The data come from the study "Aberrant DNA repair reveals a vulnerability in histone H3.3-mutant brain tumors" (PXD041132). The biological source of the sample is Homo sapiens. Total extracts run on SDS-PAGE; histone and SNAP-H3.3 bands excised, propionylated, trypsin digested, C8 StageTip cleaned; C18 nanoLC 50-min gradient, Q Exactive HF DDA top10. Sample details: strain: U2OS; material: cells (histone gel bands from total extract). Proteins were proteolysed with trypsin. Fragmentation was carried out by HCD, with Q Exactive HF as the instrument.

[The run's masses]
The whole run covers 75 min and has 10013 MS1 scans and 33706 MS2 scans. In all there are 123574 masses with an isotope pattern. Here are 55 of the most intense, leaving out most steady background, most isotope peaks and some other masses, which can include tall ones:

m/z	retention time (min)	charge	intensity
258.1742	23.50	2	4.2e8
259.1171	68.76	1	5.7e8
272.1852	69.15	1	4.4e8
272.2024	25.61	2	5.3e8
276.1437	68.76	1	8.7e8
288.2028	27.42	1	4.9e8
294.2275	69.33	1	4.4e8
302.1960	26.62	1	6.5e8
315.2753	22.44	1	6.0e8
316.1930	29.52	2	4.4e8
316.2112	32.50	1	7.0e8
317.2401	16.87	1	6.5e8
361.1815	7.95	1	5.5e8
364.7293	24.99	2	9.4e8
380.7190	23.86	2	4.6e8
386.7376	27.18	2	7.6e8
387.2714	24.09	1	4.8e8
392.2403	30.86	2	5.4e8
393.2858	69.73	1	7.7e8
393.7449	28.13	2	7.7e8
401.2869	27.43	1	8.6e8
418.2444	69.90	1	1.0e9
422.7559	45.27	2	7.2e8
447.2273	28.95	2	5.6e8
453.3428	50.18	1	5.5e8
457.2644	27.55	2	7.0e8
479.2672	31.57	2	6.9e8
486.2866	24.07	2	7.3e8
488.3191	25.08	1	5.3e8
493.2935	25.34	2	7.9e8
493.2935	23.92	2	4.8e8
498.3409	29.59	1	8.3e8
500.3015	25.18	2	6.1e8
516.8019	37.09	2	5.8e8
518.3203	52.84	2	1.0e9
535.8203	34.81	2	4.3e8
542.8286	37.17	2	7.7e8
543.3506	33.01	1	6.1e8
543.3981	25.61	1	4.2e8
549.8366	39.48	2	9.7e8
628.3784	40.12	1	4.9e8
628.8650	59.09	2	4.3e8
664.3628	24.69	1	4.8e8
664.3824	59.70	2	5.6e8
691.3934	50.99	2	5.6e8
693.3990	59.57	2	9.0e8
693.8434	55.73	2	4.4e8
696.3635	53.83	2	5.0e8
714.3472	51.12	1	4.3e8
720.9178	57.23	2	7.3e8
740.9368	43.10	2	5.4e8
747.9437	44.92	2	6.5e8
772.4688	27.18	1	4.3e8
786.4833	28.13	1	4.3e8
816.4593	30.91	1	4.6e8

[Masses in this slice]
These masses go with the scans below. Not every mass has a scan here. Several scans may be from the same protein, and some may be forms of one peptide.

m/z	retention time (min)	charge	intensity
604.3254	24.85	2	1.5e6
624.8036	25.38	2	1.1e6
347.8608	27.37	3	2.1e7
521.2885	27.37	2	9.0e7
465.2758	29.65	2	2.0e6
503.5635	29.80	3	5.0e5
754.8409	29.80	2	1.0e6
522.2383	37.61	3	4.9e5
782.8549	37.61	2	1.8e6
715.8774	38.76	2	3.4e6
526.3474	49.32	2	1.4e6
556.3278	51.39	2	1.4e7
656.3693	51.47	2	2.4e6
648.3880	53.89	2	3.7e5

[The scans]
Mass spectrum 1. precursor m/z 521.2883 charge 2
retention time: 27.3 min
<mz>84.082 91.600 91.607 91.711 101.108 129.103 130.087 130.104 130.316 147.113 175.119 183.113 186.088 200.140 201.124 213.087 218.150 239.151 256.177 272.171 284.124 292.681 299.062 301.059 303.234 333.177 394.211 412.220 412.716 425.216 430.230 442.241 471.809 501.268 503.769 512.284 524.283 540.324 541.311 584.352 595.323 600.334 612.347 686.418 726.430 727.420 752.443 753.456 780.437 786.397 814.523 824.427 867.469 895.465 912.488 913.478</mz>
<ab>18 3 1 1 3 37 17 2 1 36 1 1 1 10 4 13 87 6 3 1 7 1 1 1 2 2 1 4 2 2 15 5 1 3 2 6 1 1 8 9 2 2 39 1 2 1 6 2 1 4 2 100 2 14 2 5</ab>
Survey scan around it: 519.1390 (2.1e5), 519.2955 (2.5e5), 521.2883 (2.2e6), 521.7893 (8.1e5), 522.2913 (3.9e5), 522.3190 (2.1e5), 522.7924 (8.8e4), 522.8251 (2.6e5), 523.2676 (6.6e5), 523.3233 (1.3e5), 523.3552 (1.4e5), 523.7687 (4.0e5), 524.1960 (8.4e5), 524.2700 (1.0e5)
Fragment assignments:
imm(K-NH3): 84.08
imm(K): 101.11
y1-H2O: 129.10
y1-NH3: 130.09
y1-H2O isotope: 130.10
y1: 147.11
y2-H2O: 200.14
y2-NH3: 201.12
internal-PD: 213.09
y2: 218.15
b2-NH3: 239.15
b2: 256.18
internal-APD: 284.12
y3: 333.18
y4-H2O: 412.22
b8++: 412.72
b4-NH3: 425.22
y4: 430.23
b4: 442.24
y5: 501.27
p-H2O++: 512.28
b5-NH3: 524.28
b5: 541.31
a6: 584.35
b6-NH3: 595.32
y6: 600.33
b6: 612.35
y8: 786.40
b8: 824.43
a9: 867.47
b9: 895.47
Possible sequences:
- VRGEVAPDAK 0.99
Protein: Galectin-1 (LGALS1, P09382)

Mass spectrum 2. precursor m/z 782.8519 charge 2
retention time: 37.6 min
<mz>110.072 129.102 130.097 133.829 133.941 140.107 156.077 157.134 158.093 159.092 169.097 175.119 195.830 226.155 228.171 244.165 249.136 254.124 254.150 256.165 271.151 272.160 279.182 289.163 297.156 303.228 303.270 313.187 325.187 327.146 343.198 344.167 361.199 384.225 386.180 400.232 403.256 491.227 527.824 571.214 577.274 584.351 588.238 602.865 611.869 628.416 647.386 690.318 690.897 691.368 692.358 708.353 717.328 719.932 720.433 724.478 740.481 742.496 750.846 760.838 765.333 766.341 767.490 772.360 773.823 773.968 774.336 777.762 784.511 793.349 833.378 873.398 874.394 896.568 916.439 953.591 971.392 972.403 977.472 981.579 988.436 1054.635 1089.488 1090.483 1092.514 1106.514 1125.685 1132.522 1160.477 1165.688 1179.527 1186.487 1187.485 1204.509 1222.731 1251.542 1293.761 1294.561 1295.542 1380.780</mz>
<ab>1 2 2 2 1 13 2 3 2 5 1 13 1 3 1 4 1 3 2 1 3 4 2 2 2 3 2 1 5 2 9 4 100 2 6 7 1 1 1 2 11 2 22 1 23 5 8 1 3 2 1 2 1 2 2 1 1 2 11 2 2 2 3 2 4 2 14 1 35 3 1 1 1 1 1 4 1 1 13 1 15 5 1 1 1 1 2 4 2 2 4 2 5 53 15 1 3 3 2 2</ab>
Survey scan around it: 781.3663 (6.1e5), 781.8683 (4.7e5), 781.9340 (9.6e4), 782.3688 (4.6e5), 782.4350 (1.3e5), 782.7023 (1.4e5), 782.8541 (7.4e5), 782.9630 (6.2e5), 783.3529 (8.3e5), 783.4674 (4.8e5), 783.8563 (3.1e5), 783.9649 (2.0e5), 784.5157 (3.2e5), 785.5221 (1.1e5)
Fragment assignments:
y1-NH3: 158.09
imm(W): 159.09
y1: 175.12
b2-NH3: 254.12
b2: 271.15
y2: 361.20
b3: 386.18
b5-NH3: 571.21
y4: 577.27
b5: 588.24
b6: 772.36
p-NH3++: 774.34
y6: 793.35
y7: 977.47
b8: 988.44
b9: 1089.49
b9 isotope: 1090.48
y9: 1179.53
b10-NH3: 1187.49
b10: 1204.51
y10: 1294.56
Possible sequences:
- NRDSDK[+56.0262]TDTDWR 0.90
Protein: Eukaryotic translation initiation factor 4B (EIF4B, P23588)

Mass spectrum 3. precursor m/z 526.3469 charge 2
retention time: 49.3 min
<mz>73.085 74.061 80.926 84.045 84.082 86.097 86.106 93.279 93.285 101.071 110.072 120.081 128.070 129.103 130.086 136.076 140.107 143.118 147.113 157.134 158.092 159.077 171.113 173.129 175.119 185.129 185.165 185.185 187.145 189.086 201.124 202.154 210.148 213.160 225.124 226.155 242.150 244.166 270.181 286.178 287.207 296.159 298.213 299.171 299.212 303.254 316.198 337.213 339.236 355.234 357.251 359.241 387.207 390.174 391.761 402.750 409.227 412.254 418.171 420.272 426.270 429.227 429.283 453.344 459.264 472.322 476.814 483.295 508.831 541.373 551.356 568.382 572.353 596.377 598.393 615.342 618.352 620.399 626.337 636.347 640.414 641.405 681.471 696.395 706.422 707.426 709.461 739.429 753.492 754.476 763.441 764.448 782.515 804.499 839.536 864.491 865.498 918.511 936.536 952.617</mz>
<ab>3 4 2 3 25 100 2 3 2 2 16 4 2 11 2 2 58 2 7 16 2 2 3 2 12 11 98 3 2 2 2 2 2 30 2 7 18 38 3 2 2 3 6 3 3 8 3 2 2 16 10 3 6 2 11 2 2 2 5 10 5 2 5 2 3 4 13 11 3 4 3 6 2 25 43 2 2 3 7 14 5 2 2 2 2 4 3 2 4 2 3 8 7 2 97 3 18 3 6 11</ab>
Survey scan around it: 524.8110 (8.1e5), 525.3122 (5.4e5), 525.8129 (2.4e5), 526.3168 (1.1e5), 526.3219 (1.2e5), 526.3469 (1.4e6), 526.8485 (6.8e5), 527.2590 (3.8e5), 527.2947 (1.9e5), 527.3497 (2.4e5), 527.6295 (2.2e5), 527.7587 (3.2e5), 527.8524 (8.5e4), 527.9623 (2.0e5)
Fragment assignments:
imm(K-NH3): 84.08
imm(L/I): 86.10
y1-H2O: 129.10
y1-NH3: 130.09
internal-LG-CO: 143.12
y1: 147.11
internal-LG: 171.11
a2: 185.17
b2: 213.16
y2-H2O: 226.16
internal-GK[+56.0262]: 242.15
y2: 244.17
b3: 270.18
internal-K[+56.0262]L: 298.21
internal-GK[+56.0262]G: 299.17
internal-LGK[+56.0262]: 355.23
y3: 357.25
y6++: 391.76
internal-LGK[+56.0262]G: 412.25
y7++: 420.27
internal-K[+56.0262]GK[+56.0262]: 426.27
y8++: 476.81
internal-GK[+56.0262]GK[+56.0262]: 483.30
y4: 541.37
y5: 598.39
y6: 782.52
y7: 839.54
y8: 952.62
Possible sequences:
- VLGK[+56.0262]GK[+56.0262]LPK 0.90
Protein: Large ribosomal subunit protein uL15 (RPL27A, P46776)

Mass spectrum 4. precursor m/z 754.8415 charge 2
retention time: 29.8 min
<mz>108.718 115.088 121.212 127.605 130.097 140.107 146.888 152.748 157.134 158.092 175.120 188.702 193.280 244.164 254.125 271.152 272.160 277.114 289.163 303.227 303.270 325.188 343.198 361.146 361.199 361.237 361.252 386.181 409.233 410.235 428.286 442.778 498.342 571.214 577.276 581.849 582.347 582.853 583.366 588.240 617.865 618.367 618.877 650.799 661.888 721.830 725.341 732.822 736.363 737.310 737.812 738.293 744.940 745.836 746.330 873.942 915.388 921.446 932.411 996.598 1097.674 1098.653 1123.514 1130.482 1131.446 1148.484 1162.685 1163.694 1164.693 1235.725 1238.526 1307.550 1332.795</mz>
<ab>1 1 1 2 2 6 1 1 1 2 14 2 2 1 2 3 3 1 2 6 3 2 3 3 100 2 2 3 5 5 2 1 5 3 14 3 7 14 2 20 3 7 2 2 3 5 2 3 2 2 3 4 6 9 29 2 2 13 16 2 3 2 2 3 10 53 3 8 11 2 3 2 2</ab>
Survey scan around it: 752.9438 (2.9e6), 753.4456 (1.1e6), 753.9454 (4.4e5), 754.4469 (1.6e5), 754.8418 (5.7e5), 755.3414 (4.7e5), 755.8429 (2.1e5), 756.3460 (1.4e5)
Relative to scan 2, the neutral mass is about 56.02 Da lighter. Shared peaks include that scan's b2, b3, b5, y1, y2 and y4. Moved by the same mass: that scan's b8 to 932.41, b10 to 1148.48, y7 to 921.45, y9 to 1123.51, y10 to 1238.53.
Fragment assignments:
y1-NH3: 158.09
y1: 175.12
b2-NH3: 254.13
b2: 271.15
y2: 361.20
b3: 386.18
b5-NH3: 571.21
y4: 577.28
b5: 588.24
p-H2O++: 745.84
p-NH3++: 746.33
b8-NH3: 915.39
y7: 921.45
b8: 932.41
y9: 1123.51
b10-H2O: 1130.48
b10: 1148.48
y10: 1238.53
Possible sequences:
- NRDSDKTDTDWR 0.99
Protein: Eukaryotic translation initiation factor 4B (EIF4B, P23588)

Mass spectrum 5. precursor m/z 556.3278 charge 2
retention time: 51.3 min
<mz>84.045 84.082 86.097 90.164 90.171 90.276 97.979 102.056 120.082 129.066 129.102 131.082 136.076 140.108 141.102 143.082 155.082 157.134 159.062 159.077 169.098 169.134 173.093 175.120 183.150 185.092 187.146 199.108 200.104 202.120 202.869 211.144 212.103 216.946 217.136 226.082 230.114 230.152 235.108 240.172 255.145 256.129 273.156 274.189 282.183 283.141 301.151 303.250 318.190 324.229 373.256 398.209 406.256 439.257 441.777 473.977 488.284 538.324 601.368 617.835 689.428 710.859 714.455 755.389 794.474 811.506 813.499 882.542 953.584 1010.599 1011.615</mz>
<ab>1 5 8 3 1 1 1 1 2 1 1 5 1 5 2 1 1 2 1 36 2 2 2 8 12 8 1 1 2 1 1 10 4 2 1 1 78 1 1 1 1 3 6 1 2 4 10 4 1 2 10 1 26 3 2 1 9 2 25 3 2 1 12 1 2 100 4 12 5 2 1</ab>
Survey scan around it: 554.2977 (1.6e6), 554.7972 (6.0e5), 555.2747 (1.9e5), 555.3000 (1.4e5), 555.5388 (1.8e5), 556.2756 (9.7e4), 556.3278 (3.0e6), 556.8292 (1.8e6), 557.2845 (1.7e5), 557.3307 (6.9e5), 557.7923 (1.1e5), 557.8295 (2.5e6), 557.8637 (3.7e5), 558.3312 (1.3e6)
Fragment assignments:
imm(L/I): 86.10
internal-GA: 129.07
a2: 131.08
internal-AP-CO: 141.10
internal-AA: 143.08
b2: 159.08
internal-AP: 169.10
y1: 175.12
internal-PI-CO: 183.15
internal-GAA: 200.10
a3: 202.12
internal-PI: 211.14
b3-H2O: 212.10
b3: 230.11
a4: 273.16
y2: 274.19
internal-API: 282.18
b4-H2O: 283.14
b4: 301.15
internal-PII: 324.23
y3: 373.26
b5: 398.21
y7++: 406.26
internal-PIID: 439.26
y8++: 441.78
y4: 488.28
internal-PIIDV: 538.32
y5: 601.37
y6: 714.46
y7-NH3: 794.47
y7: 811.51
y8: 882.54
y9: 953.58
y10: 1010.60
Possible sequences:
- TGAAPIIDVVR 0.99
Protein: Large ribosomal subunit protein uL15 (RPL27A, P46776)

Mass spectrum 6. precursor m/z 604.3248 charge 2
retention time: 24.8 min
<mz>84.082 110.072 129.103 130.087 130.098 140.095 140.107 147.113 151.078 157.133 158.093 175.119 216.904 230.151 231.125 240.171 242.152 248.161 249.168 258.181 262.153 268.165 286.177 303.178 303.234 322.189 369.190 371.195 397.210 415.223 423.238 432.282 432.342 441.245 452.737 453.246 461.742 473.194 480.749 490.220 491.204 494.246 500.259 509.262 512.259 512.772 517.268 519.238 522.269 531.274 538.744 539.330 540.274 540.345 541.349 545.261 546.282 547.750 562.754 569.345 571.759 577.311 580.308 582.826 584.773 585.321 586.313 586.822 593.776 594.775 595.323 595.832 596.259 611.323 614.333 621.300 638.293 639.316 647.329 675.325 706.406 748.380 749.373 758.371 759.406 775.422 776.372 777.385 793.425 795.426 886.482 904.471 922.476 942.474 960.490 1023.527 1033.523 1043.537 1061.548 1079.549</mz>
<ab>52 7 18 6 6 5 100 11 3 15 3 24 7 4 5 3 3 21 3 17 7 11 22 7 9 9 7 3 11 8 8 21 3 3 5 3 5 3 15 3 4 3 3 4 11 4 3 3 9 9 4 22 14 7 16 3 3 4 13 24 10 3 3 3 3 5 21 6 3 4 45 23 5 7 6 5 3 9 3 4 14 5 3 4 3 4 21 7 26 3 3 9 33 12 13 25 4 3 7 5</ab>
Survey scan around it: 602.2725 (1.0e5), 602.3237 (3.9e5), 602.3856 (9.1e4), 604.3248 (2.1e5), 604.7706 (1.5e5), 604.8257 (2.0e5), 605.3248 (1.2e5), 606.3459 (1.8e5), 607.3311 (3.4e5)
Fragment assignments:
imm(K-NH3): 84.08
imm(H): 110.07
y1-H2O: 129.10
y1-NH3: 130.09
y1: 147.11
a1: 157.13
y2-H2O: 230.15
y2: 248.16
a2: 258.18
b2-H2O: 268.17
b2: 286.18
internal-HK[+56.0262]: 322.19
b3-H2O: 397.21
b3: 415.22
internal-HK[+56.0262]T: 423.24
y3: 432.28
y7-H2O++: 452.74
y7++: 461.74
b7++: 480.75
internal-ESHH: 491.20
y8++: 512.26
b8-H2O++: 522.27
b8++: 531.27
internal-SHHK[+56.0262]: 546.28
y4: 569.35
p-H2O++: 595.32
b5-H2O: 621.30
b5: 639.32
y5: 706.41
a6: 748.38
b6-H2O: 758.37
y6-H2O: 775.42
b6: 776.37
y6: 793.43
y7-H2O: 904.47
y7: 922.48
b7-H2O: 942.47
b7: 960.49
y8: 1023.53
b8-H2O: 1043.54
b8: 1061.55
Possible sequences:
- K[+56.0262]TESHHK[+56.0262]TK 0.80
- [+56.0262]-KTESHHK[+56.0262]TK 0.10
Positional isomers that this scan does not fully resolve.
Protein: Histone H2A type 1-J (H2AC14, Q99878)

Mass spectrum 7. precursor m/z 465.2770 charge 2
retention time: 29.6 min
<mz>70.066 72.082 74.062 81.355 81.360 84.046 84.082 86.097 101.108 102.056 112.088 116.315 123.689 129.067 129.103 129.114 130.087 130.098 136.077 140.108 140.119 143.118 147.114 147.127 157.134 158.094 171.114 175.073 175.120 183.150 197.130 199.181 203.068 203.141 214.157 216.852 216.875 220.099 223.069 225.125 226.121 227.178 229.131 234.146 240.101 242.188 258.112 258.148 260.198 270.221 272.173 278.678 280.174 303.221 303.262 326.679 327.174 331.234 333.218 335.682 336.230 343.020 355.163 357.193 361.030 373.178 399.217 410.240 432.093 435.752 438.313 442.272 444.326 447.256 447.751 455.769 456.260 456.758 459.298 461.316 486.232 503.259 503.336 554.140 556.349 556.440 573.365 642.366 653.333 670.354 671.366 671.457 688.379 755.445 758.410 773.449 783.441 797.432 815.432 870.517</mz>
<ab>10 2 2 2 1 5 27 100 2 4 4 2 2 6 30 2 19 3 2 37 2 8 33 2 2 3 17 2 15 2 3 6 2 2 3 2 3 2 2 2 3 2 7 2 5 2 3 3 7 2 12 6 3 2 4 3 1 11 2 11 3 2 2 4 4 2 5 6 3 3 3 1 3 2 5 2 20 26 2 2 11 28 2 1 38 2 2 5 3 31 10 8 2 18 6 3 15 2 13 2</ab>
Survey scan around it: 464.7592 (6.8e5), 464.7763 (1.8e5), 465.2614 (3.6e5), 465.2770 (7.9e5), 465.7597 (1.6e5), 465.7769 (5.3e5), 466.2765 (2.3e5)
Fragment assignments:
imm(E-H2O): 84.05
imm(K-NH3): 84.08
imm(L/I): 86.10
imm(K): 101.11
imm(E): 102.06
imm(R-NH3): 112.09
y1-H2O: 129.10
a1: 129.11
y1-NH3: 130.09
y1: 147.11
y2-H2O: 242.19
y2: 260.20
b5-H2O++: 326.68
b5-NH3++: 327.17
b5++: 335.68
b3: 357.19
y3: 444.33
p-NH3++: 456.76
b4: 486.23
y4-NH3: 556.35
y4: 573.37
a5: 642.37
b5-NH3: 653.33
b5: 670.35
y6-H2O: 755.45
y6: 773.45
b6: 783.44
Possible sequences:
- RAEEK[+56.0262]IK 0.90
Protein: Large ribosomal subunit protein uL15 (RPL27A, P46776)

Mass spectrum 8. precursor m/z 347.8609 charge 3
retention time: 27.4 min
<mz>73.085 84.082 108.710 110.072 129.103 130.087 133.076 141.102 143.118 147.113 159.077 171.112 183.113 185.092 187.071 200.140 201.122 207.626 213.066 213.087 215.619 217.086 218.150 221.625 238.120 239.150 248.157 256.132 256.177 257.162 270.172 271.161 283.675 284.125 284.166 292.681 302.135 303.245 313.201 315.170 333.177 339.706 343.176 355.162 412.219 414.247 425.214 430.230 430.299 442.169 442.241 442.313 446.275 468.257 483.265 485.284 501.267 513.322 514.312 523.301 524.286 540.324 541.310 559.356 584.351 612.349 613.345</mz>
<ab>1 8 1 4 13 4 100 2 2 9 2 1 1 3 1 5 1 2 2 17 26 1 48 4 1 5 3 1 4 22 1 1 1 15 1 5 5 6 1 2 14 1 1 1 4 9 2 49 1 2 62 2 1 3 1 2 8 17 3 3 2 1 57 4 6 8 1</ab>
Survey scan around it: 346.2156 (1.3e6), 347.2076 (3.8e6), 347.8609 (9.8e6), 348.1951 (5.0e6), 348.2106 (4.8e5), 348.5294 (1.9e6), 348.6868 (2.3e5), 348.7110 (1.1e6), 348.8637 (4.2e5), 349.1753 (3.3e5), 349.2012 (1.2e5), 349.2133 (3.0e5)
The same neutral mass as scan 1, at another charge and at about the same time. Recurring here: scan 1's b4, b5, b6, y1, y2, y3, y4 and y5.
Fragment assignments:
imm(K-NH3): 84.08
y1-H2O: 129.10
y1-NH3: 130.09
internal-VA-CO: 143.12
y1: 147.11
internal-GE-CO: 159.08
internal-VA: 171.11
internal-PD-CO: 185.09
internal-GE: 187.07
y2-H2O: 200.14
y2-NH3: 201.12
internal-PD: 213.09
y4++: 215.62
y2: 218.15
b4++: 221.63
b2-NH3: 239.15
b2: 256.18
b5++: 271.16
internal-APD: 284.13
b3: 313.20
y3-H2O: 315.17
y3: 333.18
internal-RGE: 343.18
internal-APDA: 355.16
y4-H2O: 412.22
a4: 414.25
b4-NH3: 425.21
y4: 430.23
b4: 442.24
y5: 501.27
b5-H2O: 523.30
b5-NH3: 524.29
b5: 541.31
a6: 584.35
b6: 612.35
Possible sequences:
- VRGEVAPDAK 0.99
Protein: Galectin-1 (LGALS1, P09382)

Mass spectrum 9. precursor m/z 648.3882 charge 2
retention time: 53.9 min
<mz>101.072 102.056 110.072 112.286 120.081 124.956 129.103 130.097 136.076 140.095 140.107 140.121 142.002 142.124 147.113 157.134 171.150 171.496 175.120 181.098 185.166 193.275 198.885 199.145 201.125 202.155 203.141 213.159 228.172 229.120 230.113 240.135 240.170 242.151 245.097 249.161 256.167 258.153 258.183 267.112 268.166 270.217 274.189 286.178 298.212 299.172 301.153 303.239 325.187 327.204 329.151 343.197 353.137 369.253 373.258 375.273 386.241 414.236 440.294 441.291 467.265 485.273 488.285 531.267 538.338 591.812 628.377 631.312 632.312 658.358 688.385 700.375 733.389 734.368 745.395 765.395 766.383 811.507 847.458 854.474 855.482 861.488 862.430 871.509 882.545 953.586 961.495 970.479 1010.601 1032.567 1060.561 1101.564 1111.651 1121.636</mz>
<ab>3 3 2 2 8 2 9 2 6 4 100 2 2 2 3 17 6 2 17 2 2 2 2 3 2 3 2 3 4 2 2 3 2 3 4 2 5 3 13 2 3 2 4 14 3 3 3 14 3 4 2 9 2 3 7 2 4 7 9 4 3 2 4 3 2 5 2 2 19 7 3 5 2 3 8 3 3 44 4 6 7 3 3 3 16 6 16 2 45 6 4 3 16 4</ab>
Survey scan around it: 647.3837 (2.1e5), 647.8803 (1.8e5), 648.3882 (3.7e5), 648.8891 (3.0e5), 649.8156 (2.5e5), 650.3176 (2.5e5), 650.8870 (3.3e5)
Relative to scan 5, this peptide measures about 184.12 Da heavier. Shared peaks include that scan's y1, y2, y3, y4, y7, y8, y9 and y10. Shifted by that mass: that scan's b2 to 343.20 (b3 here), b3 to 414.24 (b4 here), b4 to 485.27 (b5 here).
Fragment assignments:
a1: 157.13
y1: 175.12
internal-TGA: 230.11
internal-AAP: 240.14
a2: 258.18
b2-H2O: 268.17
y2: 274.19
b2: 286.18
internal-TGAA: 301.15
b3-H2O: 325.19
b3: 343.20
y3: 373.26
a4: 386.24
b4: 414.24
b5-H2O: 467.27
b5: 485.27
y4: 488.29
y7: 811.51
y8: 882.55
y9: 953.59
y10: 1010.60
y11: 1111.65
Possible sequences:
- K[+56.0262]TGAAPIIDVVR 0.90
Protein: Large ribosomal subunit protein uL15 (RPL27A, P46776)

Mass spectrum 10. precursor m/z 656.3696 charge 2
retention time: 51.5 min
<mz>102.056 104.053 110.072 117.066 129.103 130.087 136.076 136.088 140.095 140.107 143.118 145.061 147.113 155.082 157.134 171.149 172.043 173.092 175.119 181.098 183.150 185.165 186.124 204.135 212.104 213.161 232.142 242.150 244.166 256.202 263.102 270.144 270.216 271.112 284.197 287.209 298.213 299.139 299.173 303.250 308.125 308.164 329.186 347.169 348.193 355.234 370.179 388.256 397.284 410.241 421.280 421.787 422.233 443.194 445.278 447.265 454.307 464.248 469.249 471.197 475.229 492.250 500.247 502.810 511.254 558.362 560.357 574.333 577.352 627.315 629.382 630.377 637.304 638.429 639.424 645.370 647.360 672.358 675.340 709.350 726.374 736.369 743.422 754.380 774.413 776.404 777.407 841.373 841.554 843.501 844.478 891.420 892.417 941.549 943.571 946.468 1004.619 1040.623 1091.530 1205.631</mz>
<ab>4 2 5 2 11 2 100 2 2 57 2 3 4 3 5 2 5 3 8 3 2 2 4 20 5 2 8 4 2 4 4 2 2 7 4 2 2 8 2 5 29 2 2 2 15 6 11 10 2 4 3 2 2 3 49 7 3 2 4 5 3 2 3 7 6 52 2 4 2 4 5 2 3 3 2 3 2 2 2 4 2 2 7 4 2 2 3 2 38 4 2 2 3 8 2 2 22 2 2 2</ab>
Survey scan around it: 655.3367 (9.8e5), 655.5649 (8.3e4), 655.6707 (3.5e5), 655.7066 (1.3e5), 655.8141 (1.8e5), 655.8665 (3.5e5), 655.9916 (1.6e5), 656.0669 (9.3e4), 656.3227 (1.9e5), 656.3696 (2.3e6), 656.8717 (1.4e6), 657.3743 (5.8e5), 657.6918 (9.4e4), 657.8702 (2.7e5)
Fragment assignments:
a2: 117.07
y1-H2O: 129.10
y1-NH3: 130.09
imm(Y): 136.08
b2: 145.06
y1: 147.11
internal-VL-CO: 185.17
y2-H2O: 186.12
y2: 204.14
internal-VL: 213.16
internal-GK[+56.0262]: 242.15
internal-K[+56.0262]V-CO: 256.20
internal-K[+56.0262]V: 284.20
internal-GK[+56.0262]G: 299.17
b3: 308.13
internal-YK[+56.0262]: 348.19
internal-LGK[+56.0262]: 355.23
y3: 388.26
internal-K[+56.0262]VL: 397.28
y7++: 421.28
y4: 445.28
internal-K[+56.0262]VLG: 454.31
y8++: 502.81
internal-YYK[+56.0262]: 511.25
y5: 558.36
b5-H2O: 637.30
p-H2O++: 647.36
b6-H2O: 736.37
b6: 754.38
y7: 841.55
y8: 1004.62
Possible sequences:
- SGYYK[+56.0262]VLGK[+56.0262]GK 0.90
Protein: Large ribosomal subunit protein uL15 (RPL27A, P46776)

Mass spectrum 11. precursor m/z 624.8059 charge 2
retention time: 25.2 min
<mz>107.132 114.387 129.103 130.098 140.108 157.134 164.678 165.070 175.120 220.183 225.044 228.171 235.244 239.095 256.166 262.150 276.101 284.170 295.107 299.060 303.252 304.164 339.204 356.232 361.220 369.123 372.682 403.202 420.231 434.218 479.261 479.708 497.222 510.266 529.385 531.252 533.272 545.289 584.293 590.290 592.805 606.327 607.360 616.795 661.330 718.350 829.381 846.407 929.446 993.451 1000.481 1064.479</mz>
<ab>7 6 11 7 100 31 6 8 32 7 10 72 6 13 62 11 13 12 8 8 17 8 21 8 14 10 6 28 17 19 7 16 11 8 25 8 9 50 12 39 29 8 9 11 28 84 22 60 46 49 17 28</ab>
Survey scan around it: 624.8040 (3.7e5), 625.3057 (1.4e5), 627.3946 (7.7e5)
Fragment assignments:
a1: 157.13
y1: 175.12
a2: 228.17
b2: 256.17
internal-M[+15.9949]Q: 276.10
y2: 304.16
b3-CH4SO: 339.20
b3: 403.20
y9++: 497.22
b4: 531.25
y4: 533.27
y5: 590.29
p-CH4SO++: 592.81
y6: 661.33
y7: 718.35
y8-NH3: 829.38
y8: 846.41
y9-CH4SO: 929.45
y9: 993.45
y10-CH4SO: 1000.48
y10: 1064.48
Possible sequences:
- K[+56.0262]AM[+15.9949]QGAGTQER 0.85
Protein: Annexin A7 (ANXA7, P20073)

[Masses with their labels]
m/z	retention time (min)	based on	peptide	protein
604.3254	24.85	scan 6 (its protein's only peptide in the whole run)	K[+56.0262]TESHHK[+56.0262]TK (site uncertain)	H2AC14 (rests on one peptide)
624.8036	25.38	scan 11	K[+56.0262]AM[+15.9949]QGAGTQER	ANXA7
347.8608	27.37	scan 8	VRGEVAPDAK	LGALS1
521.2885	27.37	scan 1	VRGEVAPDAK	LGALS1
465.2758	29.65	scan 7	RAEEK[+56.0262]IK	RPL27A
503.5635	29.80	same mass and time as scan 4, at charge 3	NRDSDKTDTDWR	EIF4B
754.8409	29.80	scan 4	NRDSDKTDTDWR	EIF4B
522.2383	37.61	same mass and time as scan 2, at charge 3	NRDSDK[+56.0262]TDTDWR	EIF4B
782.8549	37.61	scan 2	NRDSDK[+56.0262]TDTDWR	EIF4B
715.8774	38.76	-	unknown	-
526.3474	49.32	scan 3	VLGK[+56.0262]GK[+56.0262]LPK	RPL27A
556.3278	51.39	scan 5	TGAAPIIDVVR	RPL27A
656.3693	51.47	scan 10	SGYYK[+56.0262]VLGK[+56.0262]GK	RPL27A
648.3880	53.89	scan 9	K[+56.0262]TGAAPIIDVVR	RPL27A

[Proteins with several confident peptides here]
- Scans 3, 5, 7, 9 and 10: 5 peptides of Large ribosomal subunit protein uL15 (RPL27A, P46776). These scans cover residues 94-119 and 132-138 of its 148 residues.